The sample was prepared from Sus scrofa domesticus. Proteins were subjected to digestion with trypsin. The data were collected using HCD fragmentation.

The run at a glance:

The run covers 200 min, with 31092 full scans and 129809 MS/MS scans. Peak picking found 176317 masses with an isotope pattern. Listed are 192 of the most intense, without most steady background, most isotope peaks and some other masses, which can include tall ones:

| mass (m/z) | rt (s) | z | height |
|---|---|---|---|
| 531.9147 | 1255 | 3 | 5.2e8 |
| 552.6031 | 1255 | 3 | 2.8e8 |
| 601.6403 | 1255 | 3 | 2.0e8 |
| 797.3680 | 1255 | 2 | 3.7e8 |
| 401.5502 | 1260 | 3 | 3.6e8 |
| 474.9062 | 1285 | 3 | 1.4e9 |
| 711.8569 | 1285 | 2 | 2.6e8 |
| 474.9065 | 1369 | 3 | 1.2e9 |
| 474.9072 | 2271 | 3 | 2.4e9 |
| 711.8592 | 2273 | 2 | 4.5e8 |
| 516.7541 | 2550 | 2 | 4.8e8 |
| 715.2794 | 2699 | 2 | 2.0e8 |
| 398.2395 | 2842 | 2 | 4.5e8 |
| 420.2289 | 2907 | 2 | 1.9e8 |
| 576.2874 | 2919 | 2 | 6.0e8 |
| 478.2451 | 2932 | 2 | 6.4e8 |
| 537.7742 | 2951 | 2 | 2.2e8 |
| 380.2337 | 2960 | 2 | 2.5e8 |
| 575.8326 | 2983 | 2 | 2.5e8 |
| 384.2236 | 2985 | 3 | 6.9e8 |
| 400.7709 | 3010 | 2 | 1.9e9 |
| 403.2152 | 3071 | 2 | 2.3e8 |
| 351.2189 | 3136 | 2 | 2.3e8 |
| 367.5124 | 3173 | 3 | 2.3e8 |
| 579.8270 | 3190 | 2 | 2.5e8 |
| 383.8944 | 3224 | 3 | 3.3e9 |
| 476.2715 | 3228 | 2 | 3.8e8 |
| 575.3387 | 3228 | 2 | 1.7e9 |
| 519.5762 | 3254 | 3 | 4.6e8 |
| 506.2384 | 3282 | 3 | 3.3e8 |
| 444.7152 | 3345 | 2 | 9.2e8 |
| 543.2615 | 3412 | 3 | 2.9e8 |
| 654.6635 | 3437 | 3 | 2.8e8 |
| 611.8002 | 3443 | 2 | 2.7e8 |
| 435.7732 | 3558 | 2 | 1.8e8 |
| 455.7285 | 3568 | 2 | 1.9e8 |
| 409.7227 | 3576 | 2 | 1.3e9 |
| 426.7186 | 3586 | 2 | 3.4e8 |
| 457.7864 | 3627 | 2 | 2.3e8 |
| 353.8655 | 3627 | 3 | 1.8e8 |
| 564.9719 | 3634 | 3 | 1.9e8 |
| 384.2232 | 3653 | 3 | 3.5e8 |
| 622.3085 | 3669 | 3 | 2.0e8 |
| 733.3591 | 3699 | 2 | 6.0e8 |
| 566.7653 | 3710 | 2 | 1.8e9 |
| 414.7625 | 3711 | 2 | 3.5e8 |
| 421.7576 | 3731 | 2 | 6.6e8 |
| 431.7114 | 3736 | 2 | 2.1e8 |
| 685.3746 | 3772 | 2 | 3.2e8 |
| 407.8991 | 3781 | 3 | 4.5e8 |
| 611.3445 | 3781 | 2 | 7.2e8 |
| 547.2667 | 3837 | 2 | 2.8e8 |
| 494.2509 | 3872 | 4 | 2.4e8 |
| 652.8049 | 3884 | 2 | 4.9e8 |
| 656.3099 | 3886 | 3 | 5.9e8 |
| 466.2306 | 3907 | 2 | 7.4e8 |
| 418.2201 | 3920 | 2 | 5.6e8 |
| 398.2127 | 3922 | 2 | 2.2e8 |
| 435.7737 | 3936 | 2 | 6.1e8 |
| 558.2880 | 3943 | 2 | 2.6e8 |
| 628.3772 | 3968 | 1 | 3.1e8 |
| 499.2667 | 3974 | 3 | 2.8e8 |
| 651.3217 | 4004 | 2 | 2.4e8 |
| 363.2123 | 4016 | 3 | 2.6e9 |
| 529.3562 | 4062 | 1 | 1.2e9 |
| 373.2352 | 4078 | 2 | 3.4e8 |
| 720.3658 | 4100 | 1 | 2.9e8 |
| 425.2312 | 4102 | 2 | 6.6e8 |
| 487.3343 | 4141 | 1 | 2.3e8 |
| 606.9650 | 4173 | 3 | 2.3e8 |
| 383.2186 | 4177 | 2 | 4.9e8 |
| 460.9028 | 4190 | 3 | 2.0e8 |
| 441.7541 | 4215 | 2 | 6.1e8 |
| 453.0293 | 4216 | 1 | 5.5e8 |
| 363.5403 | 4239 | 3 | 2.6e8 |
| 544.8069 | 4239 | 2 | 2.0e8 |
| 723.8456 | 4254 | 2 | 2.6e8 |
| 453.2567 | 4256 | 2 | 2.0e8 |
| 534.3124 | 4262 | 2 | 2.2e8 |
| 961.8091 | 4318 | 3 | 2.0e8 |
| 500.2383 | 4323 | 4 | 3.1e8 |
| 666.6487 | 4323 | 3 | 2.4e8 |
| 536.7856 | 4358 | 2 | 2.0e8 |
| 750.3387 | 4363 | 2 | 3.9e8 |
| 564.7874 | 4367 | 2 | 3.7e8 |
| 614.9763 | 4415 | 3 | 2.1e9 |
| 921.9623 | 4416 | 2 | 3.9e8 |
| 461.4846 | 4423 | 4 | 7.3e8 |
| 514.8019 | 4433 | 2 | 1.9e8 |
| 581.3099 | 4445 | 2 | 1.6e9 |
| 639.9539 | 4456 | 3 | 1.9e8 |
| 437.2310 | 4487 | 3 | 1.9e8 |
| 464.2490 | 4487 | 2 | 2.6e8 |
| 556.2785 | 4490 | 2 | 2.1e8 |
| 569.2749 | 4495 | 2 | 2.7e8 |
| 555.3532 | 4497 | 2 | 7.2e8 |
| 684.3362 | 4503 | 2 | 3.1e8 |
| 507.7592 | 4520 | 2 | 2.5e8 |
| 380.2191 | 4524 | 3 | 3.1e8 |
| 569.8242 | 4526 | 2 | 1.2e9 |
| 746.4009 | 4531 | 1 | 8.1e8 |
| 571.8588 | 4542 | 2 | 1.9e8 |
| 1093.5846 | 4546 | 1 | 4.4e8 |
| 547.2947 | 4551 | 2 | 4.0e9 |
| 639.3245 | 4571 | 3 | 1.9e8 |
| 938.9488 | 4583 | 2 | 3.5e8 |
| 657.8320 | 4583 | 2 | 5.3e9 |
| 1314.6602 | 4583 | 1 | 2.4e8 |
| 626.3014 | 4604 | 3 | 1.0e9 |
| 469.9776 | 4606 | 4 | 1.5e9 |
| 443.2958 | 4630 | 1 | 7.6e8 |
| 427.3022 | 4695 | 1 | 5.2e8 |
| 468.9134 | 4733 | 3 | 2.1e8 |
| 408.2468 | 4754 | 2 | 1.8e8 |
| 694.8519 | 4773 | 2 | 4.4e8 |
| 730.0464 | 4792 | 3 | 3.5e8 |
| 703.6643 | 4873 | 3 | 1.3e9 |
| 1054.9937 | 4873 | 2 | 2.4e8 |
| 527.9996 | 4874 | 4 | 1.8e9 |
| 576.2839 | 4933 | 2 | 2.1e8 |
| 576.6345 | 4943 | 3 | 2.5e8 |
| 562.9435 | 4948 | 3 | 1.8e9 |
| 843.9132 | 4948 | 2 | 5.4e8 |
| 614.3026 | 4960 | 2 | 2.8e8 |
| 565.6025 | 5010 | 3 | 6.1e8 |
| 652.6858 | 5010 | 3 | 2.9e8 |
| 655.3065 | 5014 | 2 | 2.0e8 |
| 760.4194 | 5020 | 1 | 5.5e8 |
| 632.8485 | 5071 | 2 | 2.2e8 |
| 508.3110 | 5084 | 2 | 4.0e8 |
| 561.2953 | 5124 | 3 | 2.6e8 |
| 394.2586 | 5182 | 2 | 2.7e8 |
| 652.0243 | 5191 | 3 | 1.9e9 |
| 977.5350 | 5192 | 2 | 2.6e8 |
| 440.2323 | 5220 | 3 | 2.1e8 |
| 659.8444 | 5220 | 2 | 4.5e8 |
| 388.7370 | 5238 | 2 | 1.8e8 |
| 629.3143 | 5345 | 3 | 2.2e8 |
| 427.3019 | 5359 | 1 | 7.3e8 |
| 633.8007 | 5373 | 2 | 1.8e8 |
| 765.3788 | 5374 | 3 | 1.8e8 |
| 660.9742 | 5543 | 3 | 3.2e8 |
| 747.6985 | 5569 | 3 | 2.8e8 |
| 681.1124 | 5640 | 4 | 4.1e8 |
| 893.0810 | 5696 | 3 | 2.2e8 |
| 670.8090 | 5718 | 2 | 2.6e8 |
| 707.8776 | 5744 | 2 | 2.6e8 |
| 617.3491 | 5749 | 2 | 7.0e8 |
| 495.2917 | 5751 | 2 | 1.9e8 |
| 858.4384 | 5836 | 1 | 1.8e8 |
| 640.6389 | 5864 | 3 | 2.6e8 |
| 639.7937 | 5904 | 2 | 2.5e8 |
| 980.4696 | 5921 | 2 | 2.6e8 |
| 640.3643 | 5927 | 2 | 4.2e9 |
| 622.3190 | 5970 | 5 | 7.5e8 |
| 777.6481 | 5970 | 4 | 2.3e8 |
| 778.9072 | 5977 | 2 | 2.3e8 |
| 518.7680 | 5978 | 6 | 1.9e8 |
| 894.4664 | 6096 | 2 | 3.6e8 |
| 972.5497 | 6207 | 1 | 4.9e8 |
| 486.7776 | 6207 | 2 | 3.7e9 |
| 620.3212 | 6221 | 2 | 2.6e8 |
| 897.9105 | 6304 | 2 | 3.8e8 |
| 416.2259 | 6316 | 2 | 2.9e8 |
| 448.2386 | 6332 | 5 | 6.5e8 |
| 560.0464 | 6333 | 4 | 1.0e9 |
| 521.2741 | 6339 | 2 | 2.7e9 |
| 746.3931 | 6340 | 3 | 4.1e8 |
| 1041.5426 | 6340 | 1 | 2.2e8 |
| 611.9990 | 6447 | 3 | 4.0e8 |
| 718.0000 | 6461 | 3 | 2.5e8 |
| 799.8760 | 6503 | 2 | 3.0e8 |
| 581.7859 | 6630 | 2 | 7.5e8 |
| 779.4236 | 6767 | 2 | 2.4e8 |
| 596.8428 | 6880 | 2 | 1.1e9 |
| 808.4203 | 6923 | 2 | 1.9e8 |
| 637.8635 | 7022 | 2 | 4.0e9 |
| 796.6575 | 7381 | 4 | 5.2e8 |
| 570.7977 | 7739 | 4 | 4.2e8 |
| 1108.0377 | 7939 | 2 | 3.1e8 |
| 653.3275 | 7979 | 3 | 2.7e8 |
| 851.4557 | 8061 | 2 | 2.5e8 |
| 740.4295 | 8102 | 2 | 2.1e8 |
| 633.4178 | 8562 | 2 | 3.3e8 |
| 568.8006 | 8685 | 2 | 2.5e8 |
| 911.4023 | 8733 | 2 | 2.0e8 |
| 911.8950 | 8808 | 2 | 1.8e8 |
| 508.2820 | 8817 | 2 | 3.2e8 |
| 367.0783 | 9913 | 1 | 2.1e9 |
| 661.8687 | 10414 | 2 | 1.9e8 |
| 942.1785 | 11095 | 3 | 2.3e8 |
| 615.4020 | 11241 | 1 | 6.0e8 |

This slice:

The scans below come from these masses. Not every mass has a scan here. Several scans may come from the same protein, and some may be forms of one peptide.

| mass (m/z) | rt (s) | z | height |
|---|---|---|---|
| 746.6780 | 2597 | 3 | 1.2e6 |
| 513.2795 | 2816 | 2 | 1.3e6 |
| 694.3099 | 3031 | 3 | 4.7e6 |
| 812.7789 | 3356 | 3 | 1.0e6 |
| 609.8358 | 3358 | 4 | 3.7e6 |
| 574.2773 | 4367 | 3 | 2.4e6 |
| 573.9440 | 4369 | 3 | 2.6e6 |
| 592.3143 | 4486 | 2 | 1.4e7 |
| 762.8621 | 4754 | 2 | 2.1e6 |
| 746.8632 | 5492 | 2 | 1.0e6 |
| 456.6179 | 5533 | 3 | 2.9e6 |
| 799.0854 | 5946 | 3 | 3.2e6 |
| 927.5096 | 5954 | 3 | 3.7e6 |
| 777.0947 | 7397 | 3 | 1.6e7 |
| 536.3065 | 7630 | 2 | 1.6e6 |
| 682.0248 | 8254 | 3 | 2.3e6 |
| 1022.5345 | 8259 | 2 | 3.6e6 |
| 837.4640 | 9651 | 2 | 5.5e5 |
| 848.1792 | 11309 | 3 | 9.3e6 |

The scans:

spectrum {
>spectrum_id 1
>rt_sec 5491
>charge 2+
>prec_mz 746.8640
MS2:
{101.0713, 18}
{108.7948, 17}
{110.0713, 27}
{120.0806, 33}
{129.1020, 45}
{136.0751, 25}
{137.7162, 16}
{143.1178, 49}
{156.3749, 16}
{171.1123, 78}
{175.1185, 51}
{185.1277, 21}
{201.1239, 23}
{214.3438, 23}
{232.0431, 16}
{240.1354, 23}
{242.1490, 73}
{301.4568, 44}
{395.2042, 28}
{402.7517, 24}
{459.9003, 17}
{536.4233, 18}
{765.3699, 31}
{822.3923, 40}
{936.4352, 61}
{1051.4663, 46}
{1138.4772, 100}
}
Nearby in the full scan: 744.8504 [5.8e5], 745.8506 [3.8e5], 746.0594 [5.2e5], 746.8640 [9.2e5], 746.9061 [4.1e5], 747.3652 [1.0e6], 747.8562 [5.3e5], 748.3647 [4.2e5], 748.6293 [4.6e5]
Putative peptide: GLALSDNGPC[Carbamidomethyl]LGYR (99%)
Fragment annotation:
- 171.1123: b2
- 242.1490: b3
- 936.4352: y8
- 175.1185: y1
- 143.1178: a2
- 1051.4663: y9
- 822.3923: y7
- 765.3699: y6
- 395.2042: y3
- 136.0751: imm. Y
- 201.1239: internal LS
- 185.1277: internal LA

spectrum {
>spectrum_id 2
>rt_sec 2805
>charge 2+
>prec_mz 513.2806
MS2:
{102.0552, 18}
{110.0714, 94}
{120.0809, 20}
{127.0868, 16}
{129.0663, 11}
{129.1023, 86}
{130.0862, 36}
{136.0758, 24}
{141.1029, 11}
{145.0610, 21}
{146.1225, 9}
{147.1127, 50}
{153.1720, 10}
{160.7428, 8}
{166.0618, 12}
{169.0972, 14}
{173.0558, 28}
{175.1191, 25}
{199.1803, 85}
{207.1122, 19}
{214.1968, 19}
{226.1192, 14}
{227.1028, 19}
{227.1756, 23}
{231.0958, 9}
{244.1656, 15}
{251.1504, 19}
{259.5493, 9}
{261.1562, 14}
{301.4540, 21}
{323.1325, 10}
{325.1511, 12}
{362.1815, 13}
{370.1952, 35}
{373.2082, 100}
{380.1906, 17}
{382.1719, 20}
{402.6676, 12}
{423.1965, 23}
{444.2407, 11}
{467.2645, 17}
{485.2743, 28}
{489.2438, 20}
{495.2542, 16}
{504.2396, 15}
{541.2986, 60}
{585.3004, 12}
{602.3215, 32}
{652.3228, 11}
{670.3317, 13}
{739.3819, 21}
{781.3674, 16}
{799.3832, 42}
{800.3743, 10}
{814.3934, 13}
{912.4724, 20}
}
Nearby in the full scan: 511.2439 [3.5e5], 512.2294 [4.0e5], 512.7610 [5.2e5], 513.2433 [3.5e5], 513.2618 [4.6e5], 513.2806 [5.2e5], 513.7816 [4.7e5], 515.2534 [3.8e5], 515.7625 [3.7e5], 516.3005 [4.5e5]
Putative peptide: IIEEPAPEK (99%)
Fragment annotation:
- 373.2082: y3
- 129.1023: y1-H2O
- 199.1803: a2
- 541.2986: y5
- 147.1127: y1
- 799.3832: y7
- 130.0862: y1-NH3
- 227.1756: b2
- 912.4724: y8
- 102.0552: imm. E
- 781.3674: y7-H2O
- 444.2407: y4

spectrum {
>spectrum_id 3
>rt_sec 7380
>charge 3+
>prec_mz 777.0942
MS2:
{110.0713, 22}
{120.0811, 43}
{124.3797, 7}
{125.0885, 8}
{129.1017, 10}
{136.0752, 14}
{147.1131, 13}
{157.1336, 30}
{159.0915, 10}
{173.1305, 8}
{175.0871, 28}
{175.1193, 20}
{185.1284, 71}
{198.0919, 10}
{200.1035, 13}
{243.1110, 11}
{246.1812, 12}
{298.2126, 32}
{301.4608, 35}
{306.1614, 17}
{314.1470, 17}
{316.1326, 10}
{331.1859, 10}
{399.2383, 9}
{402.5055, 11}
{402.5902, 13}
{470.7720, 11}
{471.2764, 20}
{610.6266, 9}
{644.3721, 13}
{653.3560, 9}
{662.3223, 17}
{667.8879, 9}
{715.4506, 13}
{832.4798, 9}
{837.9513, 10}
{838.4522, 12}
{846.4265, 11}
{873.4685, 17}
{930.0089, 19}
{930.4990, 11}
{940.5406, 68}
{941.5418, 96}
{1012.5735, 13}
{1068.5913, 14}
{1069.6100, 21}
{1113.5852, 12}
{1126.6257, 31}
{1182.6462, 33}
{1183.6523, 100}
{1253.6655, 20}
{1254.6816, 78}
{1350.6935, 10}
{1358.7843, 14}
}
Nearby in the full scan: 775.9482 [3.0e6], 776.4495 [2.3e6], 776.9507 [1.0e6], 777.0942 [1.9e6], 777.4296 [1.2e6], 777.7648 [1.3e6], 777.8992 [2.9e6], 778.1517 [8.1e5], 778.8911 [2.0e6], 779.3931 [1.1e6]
Putative peptide: AAQSLLAC[Carbamidomethyl]GVALGVLRPNYEVK (90%)
Fragment annotation:
- 930.0089: y17²⁺
- 873.4685: y16²⁺
- 136.0752: imm. Y
- 1358.7843: y12
- 147.1131: y1
- 644.3721: y11²⁺
- 838.4522: y15²⁺+i
- 246.1812: y2
- 837.9513: y15²⁺
- 129.1017: y1-H2O

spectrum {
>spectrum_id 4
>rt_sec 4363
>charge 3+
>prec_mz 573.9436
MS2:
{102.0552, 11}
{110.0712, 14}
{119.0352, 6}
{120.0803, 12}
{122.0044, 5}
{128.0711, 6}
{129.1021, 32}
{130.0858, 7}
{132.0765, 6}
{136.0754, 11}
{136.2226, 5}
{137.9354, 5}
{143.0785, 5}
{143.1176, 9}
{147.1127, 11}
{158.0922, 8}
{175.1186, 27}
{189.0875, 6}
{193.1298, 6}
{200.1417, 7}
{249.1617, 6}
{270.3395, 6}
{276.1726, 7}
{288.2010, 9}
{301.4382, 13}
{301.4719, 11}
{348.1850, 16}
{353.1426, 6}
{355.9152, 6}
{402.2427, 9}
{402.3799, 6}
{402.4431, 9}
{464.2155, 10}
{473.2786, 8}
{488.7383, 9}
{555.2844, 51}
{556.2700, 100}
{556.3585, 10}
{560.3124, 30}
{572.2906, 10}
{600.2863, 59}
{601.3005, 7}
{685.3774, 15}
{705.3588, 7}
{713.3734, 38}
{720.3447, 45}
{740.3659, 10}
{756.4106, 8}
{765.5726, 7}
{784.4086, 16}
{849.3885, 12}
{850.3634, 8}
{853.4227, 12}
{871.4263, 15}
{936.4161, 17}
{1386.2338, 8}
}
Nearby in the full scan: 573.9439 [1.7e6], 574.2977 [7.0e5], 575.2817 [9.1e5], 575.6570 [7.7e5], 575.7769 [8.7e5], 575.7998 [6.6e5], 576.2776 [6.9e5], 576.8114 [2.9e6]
Putative peptide: REWGALASEC[Carbamidomethyl]SANLR (99%)
Fragment annotation:
- 600.2863: b5
- 720.3447: y6
- 713.3734: b6
- 560.3124: y5
- 175.1186: y1
- 936.4161: y8
- 784.4086: b7
- 348.1850: b6-H2O²⁺
- 685.3774: a6
- 871.4263: b8
- 849.3885: y7
- 853.4227: b8-H2O
- 102.0552: imm. E
- 572.2906: a5
- 288.2010: y2
- 402.2427: y3
- 158.0922: y1-NH3
- 473.2786: y4
- 756.4106: a7

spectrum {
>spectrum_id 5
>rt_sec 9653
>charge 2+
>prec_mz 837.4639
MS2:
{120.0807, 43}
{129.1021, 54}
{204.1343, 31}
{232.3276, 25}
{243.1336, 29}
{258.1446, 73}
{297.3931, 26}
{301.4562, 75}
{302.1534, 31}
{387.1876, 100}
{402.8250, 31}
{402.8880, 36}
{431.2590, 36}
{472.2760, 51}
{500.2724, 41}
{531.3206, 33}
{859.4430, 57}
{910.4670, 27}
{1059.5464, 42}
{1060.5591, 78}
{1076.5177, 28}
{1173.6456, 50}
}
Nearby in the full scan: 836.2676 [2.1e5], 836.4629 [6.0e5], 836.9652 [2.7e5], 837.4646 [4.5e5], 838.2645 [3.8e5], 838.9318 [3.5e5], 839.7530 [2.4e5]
Putative peptide: SGIEILSLLDAENIGK selected as M+2 (85%); else something else (15%)
Fragment annotation:
- 387.1876: b4
- 258.1446: b3
- 859.4430: y8
- 129.1021: y1-H2O
- 472.2760: a5
- 500.2724: b5
- 431.2590: y4
- 204.1343: y2

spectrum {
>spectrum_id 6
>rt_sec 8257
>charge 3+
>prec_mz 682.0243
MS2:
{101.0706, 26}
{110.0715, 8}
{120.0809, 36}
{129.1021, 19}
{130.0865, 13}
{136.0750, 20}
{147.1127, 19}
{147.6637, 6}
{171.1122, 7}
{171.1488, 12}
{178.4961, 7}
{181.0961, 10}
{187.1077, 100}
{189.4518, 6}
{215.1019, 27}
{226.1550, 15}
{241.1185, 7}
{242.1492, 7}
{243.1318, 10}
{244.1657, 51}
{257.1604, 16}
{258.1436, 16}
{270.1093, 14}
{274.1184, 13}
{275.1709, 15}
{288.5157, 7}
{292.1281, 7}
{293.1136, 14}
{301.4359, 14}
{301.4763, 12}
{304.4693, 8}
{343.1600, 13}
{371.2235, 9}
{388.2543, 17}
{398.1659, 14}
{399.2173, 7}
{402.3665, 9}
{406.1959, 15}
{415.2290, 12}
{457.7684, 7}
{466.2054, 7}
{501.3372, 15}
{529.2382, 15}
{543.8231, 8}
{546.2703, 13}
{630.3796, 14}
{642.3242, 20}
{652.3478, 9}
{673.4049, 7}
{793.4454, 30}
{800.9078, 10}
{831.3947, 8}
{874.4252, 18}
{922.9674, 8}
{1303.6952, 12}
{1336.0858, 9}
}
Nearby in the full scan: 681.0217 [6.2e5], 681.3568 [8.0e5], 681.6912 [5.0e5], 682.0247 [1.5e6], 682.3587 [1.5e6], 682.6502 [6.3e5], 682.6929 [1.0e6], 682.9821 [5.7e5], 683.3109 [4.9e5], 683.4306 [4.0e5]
Putative peptide: DVQPTLSPGDQLYEIIQK (99%)
Fragment annotation:
- 187.1077: a2
- 793.4454: y6
- 215.1019: b2
- 101.0706: imm. Q
- 136.0750: imm. Y
- 129.1021: y1-H2O
- 147.1127: y1
- 388.2543: y3
- 258.1436: y2-NH3
- 257.1604: y2-H2O
- 275.1709: y2
- 406.1959: internal LYE
- 501.3372: y4
- 630.3796: y5
- 398.1659: internal PGDQ
- 270.1093: internal PGD
- 343.1600: b3
- 130.0865: y1-NH3
- 1303.6952: y11
- 371.2235: y3-NH3
- 652.3478: y11²⁺

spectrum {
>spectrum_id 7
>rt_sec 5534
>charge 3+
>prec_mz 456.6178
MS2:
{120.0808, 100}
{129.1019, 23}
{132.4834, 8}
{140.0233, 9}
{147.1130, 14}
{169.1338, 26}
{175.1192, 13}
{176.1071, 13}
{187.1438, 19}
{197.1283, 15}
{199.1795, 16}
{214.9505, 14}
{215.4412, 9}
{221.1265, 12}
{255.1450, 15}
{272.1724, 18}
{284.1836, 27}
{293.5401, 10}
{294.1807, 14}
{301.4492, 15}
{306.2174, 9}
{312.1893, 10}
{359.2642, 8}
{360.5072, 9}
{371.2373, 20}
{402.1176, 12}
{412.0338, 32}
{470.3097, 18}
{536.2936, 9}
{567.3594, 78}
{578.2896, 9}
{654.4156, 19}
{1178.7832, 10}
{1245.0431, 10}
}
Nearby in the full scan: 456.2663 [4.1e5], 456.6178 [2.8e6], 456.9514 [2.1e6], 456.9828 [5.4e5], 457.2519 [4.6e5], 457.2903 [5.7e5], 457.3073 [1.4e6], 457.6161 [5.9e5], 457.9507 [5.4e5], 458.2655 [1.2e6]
Putative peptide: TLKPTLFPVVPR (99%)
Fragment annotation:
- 120.0808: imm. F
- 567.3594: y5
- 284.1836: y5²⁺
- 371.2373: y3
- 187.1438: a2
- 654.4156: b6
- 470.3097: y4
- 272.1724: y2
- 197.1283: b2-H2O
- 255.1450: y2-NH3
- 294.1807: internal PTL-H2O
- 175.1192: y1
- 312.1893: internal PTL

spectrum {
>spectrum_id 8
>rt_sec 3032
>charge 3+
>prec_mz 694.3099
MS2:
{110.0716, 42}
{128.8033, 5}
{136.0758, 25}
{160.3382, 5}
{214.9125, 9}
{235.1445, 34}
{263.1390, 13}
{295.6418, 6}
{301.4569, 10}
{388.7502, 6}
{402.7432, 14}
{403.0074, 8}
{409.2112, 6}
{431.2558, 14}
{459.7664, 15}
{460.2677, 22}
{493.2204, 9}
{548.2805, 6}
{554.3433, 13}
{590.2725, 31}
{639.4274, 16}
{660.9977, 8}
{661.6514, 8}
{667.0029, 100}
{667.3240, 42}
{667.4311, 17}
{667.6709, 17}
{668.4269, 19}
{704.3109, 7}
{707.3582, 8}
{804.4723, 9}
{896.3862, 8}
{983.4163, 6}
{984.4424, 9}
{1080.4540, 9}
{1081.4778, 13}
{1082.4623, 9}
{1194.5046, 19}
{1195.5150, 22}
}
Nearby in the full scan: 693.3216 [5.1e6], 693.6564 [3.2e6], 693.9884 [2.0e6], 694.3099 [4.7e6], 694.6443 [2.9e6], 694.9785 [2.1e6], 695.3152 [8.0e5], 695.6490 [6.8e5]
Putative peptide: YVVVSHTAGSTC[Carbamidomethyl]DNPASC[Carbamidomethyl]R (60%); else something else (40%)
Fragment annotation:
- 110.0716: imm. H
- 235.1445: a2
- 590.2725: y5
- 136.0758: imm. Y
- 263.1390: b2
- 493.2204: y4
- 704.3109: y6
- 295.6418: y5²⁺

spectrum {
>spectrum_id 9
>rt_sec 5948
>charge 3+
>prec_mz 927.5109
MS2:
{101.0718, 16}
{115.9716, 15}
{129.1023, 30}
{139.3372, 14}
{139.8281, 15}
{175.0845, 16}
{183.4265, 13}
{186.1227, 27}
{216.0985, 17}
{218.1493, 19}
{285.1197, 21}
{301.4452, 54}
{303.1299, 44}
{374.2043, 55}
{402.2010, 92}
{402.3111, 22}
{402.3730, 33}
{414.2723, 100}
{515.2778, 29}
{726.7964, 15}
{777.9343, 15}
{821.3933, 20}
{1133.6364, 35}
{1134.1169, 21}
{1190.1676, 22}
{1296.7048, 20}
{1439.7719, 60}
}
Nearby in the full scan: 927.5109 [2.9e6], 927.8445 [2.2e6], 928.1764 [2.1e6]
Putative peptide: STNVIVDSGGGLLKPTVASQNQSLPVAK (90%)
Fragment annotation:
- 414.2723: y4
- 402.2010: b4
- 1439.7719: y14
- 374.2043: a4
- 303.1299: b3
- 1133.6364: y23²⁺
- 129.1023: y1-H2O
- 515.2778: b5
- 1190.1676: y24²⁺
- 285.1197: b3-H2O
- 1296.7048: y26²⁺
- 218.1493: y2
- 216.0985: internal TN
- 101.0718: imm. Q

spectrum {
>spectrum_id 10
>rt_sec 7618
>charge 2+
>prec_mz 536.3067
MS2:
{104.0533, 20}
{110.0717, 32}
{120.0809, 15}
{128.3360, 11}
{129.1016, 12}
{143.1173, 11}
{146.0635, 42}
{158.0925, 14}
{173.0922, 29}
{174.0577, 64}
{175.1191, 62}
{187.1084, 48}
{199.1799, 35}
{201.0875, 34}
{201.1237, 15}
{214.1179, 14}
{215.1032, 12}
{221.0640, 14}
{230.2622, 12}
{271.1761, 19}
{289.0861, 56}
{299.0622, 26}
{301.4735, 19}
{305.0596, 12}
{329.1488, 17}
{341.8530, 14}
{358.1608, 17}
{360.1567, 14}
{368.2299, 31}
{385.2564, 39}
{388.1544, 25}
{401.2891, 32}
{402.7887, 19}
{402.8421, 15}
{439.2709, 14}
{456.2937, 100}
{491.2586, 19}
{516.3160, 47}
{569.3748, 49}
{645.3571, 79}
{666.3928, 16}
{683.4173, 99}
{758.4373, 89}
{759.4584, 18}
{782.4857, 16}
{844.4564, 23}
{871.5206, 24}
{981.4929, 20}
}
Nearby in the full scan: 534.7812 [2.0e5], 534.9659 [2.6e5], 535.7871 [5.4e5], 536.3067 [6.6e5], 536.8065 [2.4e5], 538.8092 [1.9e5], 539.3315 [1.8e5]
Putative peptide: EAILEDLLR (99%)
Fragment annotation:
- 758.4373: y6
- 645.3571: y5
- 175.1191: y1
- 516.3160: y4
- 201.0875: b2
- 401.2891: y3
- 173.0922: a2
- 871.5206: y7
- 271.1761: y2-NH3
- 358.1608: internal LED
- 158.0925: y1-NH3

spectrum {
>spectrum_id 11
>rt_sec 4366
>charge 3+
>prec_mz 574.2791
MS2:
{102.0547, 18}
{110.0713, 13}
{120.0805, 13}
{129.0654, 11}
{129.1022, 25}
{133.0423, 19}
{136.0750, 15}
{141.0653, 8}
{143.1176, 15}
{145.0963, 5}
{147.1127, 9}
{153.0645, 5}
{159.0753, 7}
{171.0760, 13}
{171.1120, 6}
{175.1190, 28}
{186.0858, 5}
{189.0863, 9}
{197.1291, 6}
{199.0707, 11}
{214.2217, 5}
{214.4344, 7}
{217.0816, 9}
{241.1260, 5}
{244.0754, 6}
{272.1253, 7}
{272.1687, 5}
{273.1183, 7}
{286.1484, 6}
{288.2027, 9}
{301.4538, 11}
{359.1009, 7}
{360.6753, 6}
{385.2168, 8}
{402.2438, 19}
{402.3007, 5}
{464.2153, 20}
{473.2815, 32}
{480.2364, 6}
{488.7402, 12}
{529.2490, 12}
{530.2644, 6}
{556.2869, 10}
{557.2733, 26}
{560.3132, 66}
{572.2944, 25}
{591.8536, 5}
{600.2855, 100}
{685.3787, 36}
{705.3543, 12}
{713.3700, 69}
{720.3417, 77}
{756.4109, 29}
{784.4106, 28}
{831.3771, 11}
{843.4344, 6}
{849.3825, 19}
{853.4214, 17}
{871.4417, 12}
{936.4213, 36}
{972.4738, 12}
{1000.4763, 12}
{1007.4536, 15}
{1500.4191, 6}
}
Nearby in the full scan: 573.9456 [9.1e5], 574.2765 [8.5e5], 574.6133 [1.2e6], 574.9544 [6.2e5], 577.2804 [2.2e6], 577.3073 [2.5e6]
Putative peptide: REWGALASEC[Carbamidomethyl]SANLR selected as M+1 (99%)
Fragment annotation:
- 600.2855: b5
- 720.3417: y6
- 713.3700: b6
- 560.3132: y5
- 685.3787: a6
- 936.4213: y8
- 473.2815: y4
- 756.4109: a7
- 784.4106: b7
- 175.1190: y1
- 572.2944: a5
- 133.0423: imm. C(cam)
- 402.2438: y3
- 849.3825: y7
- 102.0547: imm. E
- 853.4214: b8-H2O
- 1007.4536: y9
- 1000.4763: b9
- 529.2490: b4
- 871.4417: b8
- 129.0654: internal GA
- 199.0707: internal SE-H2O
- 831.3771: y7-H2O
- 288.2027: y2
- 217.0816: internal SE
- 189.0863: internal SE-CO
- 385.2168: y3-NH3
- 141.0653: internal AS-H2O
- 159.0753: internal AS
- 273.1183: internal SAN
- 360.6753: y6²⁺
- 286.1484: b2
- 186.0858: internal AN

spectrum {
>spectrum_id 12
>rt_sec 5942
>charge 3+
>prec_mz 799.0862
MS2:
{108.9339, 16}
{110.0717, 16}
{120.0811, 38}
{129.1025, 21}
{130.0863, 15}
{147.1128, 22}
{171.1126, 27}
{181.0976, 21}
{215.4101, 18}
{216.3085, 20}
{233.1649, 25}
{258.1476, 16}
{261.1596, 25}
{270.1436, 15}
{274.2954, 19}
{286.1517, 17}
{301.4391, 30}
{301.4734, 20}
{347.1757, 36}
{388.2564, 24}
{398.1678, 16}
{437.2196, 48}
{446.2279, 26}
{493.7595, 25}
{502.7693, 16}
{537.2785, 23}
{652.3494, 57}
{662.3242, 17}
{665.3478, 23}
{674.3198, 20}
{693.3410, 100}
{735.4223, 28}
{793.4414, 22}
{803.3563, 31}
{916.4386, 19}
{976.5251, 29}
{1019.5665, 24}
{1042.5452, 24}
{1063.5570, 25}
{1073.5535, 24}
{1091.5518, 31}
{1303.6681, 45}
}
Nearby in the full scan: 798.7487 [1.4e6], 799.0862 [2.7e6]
Putative peptide: GHRDVQPTLSPGDQLYEIIQK selected as M+1 (90%)
Fragment annotation:
- 693.3410: b6
- 652.3494: y11²⁺
- 437.2196: b8-H2O²⁺
- 1303.6681: y11
- 347.1757: b6²⁺
- 1091.5518: b10
- 446.2279: b8²⁺
- 493.7595: b9-H2O²⁺
- 388.2564: y3
- 1073.5535: b10-H2O
- 537.2785: b10-H2O²⁺
- 665.3478: a6
- 793.4414: y6
- 147.1128: y1
- 129.1025: y1-H2O
- 674.3198: internal PGDQLY
- 110.0717: imm. H
- 502.7693: b9²⁺
- 398.1678: internal PGDQ
- 258.1476: y2-NH3
- 130.0863: y1-NH3

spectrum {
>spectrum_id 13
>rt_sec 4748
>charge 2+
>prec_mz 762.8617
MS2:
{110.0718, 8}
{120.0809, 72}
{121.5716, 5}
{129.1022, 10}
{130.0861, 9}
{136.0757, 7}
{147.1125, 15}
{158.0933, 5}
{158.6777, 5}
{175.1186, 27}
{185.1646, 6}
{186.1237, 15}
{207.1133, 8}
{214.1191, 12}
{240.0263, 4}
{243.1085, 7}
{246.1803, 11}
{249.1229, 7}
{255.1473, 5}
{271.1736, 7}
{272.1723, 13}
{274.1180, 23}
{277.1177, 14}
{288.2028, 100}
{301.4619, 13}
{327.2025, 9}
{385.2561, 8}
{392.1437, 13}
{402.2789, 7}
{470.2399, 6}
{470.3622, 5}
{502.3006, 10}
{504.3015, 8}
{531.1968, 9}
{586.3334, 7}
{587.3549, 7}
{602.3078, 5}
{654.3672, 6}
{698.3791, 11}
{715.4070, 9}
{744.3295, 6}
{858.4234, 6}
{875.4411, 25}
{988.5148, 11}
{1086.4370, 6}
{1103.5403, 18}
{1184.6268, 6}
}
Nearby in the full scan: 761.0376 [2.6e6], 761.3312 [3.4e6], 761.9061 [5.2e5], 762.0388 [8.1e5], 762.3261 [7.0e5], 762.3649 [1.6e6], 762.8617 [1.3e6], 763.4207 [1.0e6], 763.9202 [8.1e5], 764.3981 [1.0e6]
Putative peptide: GSFEDLC[Carbamidomethyl]QNQVVK selected as M+1 (99%)
Fragment annotation:
- 120.0809: imm. F
- 875.4411: y7
- 274.1180: b3-H2O
- 1103.5403: y9
- 147.1125: y1
- 392.1437: internal FED
- 988.5148: y8
- 698.3791: y6-NH3
- 246.1803: y2
- 129.1022: y1-H2O
- 715.4070: y6
- 130.0861: y1-NH3
- 327.2025: internal QVV
- 531.1968: internal C[Carbamidomethyl]QNQ
- 587.3549: y5
- 858.4234: y7-NH3

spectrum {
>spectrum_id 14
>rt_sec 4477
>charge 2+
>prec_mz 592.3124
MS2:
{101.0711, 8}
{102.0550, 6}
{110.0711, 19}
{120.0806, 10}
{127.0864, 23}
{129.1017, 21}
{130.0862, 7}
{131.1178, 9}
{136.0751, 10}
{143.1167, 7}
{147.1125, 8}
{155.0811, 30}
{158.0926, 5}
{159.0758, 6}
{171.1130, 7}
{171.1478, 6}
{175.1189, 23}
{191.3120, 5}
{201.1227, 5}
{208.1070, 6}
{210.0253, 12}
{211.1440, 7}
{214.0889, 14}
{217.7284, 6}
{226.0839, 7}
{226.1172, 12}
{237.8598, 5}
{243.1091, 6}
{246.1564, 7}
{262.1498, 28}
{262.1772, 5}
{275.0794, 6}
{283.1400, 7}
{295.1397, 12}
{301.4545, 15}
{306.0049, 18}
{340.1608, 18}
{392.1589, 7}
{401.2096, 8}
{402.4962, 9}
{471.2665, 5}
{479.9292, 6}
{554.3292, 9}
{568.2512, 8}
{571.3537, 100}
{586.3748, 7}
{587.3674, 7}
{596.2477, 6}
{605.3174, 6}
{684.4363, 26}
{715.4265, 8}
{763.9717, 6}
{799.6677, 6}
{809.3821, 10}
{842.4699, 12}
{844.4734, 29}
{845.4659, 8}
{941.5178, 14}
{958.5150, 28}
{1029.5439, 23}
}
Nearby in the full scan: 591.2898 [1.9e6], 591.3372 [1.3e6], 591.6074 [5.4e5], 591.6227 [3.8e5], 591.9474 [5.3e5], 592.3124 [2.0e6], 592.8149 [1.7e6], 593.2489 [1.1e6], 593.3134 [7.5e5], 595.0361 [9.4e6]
Putative peptide: GPANC[Carbamidomethyl]IPIVSR (99%)
Fragment annotation:
- 571.3537: y5
- 155.0811: b2
- 844.4734: y7
- 262.1498: y2
- 958.5150: y8
- 684.4363: y6
- 175.1189: y1
- 127.0864: a2
- 1029.5439: y9
- 340.1608: b4
- 226.1172: b3
- 554.3292: y5-NH3
- 283.1400: internal PAN
- 211.1440: internal IP
- 275.0794: internal NC[Carbamidomethyl]
- 596.2477: b6-NH3
- 208.1070: b3-H2O
- 158.0926: y1-NH3

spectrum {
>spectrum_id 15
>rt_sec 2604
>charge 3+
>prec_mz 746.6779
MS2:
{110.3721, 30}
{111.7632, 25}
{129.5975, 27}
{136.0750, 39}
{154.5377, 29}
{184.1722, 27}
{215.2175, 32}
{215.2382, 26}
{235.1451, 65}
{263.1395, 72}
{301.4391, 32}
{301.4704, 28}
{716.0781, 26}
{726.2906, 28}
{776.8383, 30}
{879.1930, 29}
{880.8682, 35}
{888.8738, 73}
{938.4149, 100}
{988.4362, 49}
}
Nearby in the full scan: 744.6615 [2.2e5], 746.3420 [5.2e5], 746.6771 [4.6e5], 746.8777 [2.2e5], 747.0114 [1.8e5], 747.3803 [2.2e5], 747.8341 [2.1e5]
Putative peptide: YVVVSHTAGSTC[Carbamidomethyl]DNPASC[Carbamidomethyl]RR selected as M+1 (60%); else something else (40%)
Fragment annotation:
- 938.4149: y17²⁺
- 888.8738: y16²⁺
- 263.1395: b2
- 235.1451: a2
- 136.0750: imm. Y
- 776.8383: y14²⁺

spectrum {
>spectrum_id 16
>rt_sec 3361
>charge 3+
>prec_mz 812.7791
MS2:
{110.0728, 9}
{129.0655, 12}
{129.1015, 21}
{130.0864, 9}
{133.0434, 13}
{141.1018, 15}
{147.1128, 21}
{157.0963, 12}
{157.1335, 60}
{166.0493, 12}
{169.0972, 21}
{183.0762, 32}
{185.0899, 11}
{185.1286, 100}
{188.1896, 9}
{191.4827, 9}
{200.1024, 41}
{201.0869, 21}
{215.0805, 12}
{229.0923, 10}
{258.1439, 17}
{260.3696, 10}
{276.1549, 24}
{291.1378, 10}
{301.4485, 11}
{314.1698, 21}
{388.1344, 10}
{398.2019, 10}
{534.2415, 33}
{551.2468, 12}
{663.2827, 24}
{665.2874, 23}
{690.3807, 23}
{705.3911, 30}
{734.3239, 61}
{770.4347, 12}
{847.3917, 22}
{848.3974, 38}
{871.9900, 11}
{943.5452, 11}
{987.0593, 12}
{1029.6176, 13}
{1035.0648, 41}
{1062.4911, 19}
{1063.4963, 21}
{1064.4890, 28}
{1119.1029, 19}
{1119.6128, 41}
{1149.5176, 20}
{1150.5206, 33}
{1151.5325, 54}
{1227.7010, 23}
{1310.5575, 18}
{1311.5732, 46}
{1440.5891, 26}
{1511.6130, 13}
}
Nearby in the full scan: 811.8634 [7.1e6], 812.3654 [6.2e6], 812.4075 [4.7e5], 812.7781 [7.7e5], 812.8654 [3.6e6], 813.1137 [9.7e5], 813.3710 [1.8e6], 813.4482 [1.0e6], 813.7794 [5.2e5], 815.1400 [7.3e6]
Putative peptide: AQPAPSAAATQSKPTPVKPNYALK (90%)
Fragment annotation:
- 200.1024: b2
- 1119.6128: y22²⁺+i
- 1035.0648: y20²⁺
- 183.0762: b2-NH3
- 705.3911: y6
- 1064.4890: b12-NH3
- 1227.7010: y11
- 1063.4963: b12-H2O
- 147.1128: y1
- 129.1015: y1-H2O
- 1119.1029: y22²⁺
- 1029.6176: y9
- 871.9900: y16²⁺
- 398.2019: internal PSAAA
- 130.0864: y1-NH3
Probably co-isolated: IAEC[Carbamidomethyl]SSQLAEEEEK, 2+, precursor 811.86. Ions: b2 185.1286, y2 276.1549, b3 314.1698, y4 534.2415, y5 663.2827, y9 1062.4911, y10 1149.5176

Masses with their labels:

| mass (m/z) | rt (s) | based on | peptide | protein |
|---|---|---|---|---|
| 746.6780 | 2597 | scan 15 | YVVVSHTAGSTC[Carbamidomethyl]DNPASC[Carbamidomethyl]RR selected as M+1 (uncertain) | Peptidoglycan-recognition protein (A0A4X1W2B2), if the peptide is right |
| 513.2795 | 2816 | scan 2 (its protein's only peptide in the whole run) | IIEEPAPEK | High mobility group nucleosome binding domain 5 (A0A8D0TTE1) (rests on one peptide) |
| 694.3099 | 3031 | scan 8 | YVVVSHTAGSTC[Carbamidomethyl]DNPASC[Carbamidomethyl]R (uncertain) | Peptidoglycan-recognition protein (A0A4X1W2B2), if the peptide is right |
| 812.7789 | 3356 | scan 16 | AQPAPSAAATQSKPTPVKPNYALK | WD repeat domain 5 (A0A8D0YQB2) |
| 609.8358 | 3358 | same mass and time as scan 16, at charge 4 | AQPAPSAAATQSKPTPVKPNYALK | WD repeat domain 5 (A0A8D0YQB2) |
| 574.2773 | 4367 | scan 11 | REWGALASEC[Carbamidomethyl]SANLR selected as M+1 | Peptidoglycan-recognition protein (A0A4X1W2B2) |
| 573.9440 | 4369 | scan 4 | REWGALASEC[Carbamidomethyl]SANLR | Peptidoglycan-recognition protein (A0A4X1W2B2) |
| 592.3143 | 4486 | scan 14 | GPANC[Carbamidomethyl]IPIVSR | Peptidoglycan-recognition protein (A0A4X1W2B2) |
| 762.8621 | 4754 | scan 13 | GSFEDLC[Carbamidomethyl]QNQVVK selected as M+1 | Long-chain-fatty-acid--CoA ligase (A0A8D1M8P7) |
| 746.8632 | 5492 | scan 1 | GLALSDNGPC[Carbamidomethyl]LGYR | Long-chain-fatty-acid--CoA ligase (A0A8D1M8P7) |
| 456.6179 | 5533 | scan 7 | TLKPTLFPVVPR | Long-chain-fatty-acid--CoA ligase (A0A8D1M8P7) |
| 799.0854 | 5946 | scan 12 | GHRDVQPTLSPGDQLYEIIQK selected as M+1 | Peptidoglycan-recognition protein (A0A4X1W2B2) |
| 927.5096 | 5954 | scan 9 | STNVIVDSGGGLLKPTVASQNQSLPVAK | a variant or close relative of PICALM |
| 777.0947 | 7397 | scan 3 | AAQSLLAC[Carbamidomethyl]GVALGVLRPNYEVK | Peptidoglycan-recognition protein (A0A4X1W2B2) |
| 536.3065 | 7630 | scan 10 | EAILEDLLR | Long-chain-fatty-acid--CoA ligase (A0A8D1M8P7) |
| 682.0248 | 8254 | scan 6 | DVQPTLSPGDQLYEIIQK | Peptidoglycan-recognition protein (A0A4X1W2B2) |
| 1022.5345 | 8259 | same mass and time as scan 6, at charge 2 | DVQPTLSPGDQLYEIIQK | Peptidoglycan-recognition protein (A0A4X1W2B2) |
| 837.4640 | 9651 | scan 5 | SGIEILSLLDAENIGK selected as M+2 | Long-chain-fatty-acid--CoA ligase (A0A8D1M8P7) |
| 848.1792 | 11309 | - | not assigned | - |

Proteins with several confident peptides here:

- Scans 1, 5, 7, 10 and 13: 5 peptides of Long-chain-fatty-acid--CoA ligase (A0A8D1M8P7). These scans cover residues 18-31, 160-175, 276-287 and 538-559 of its 617 residues.
- Scans 3, 4, 6, 11, 12 and 14: 5 peptides of Peptidoglycan-recognition protein (A0A4X1W2B2). These scans cover residues 53-78 and 174-216 of its 222 residues. Scans 8 and 15 may belong here too.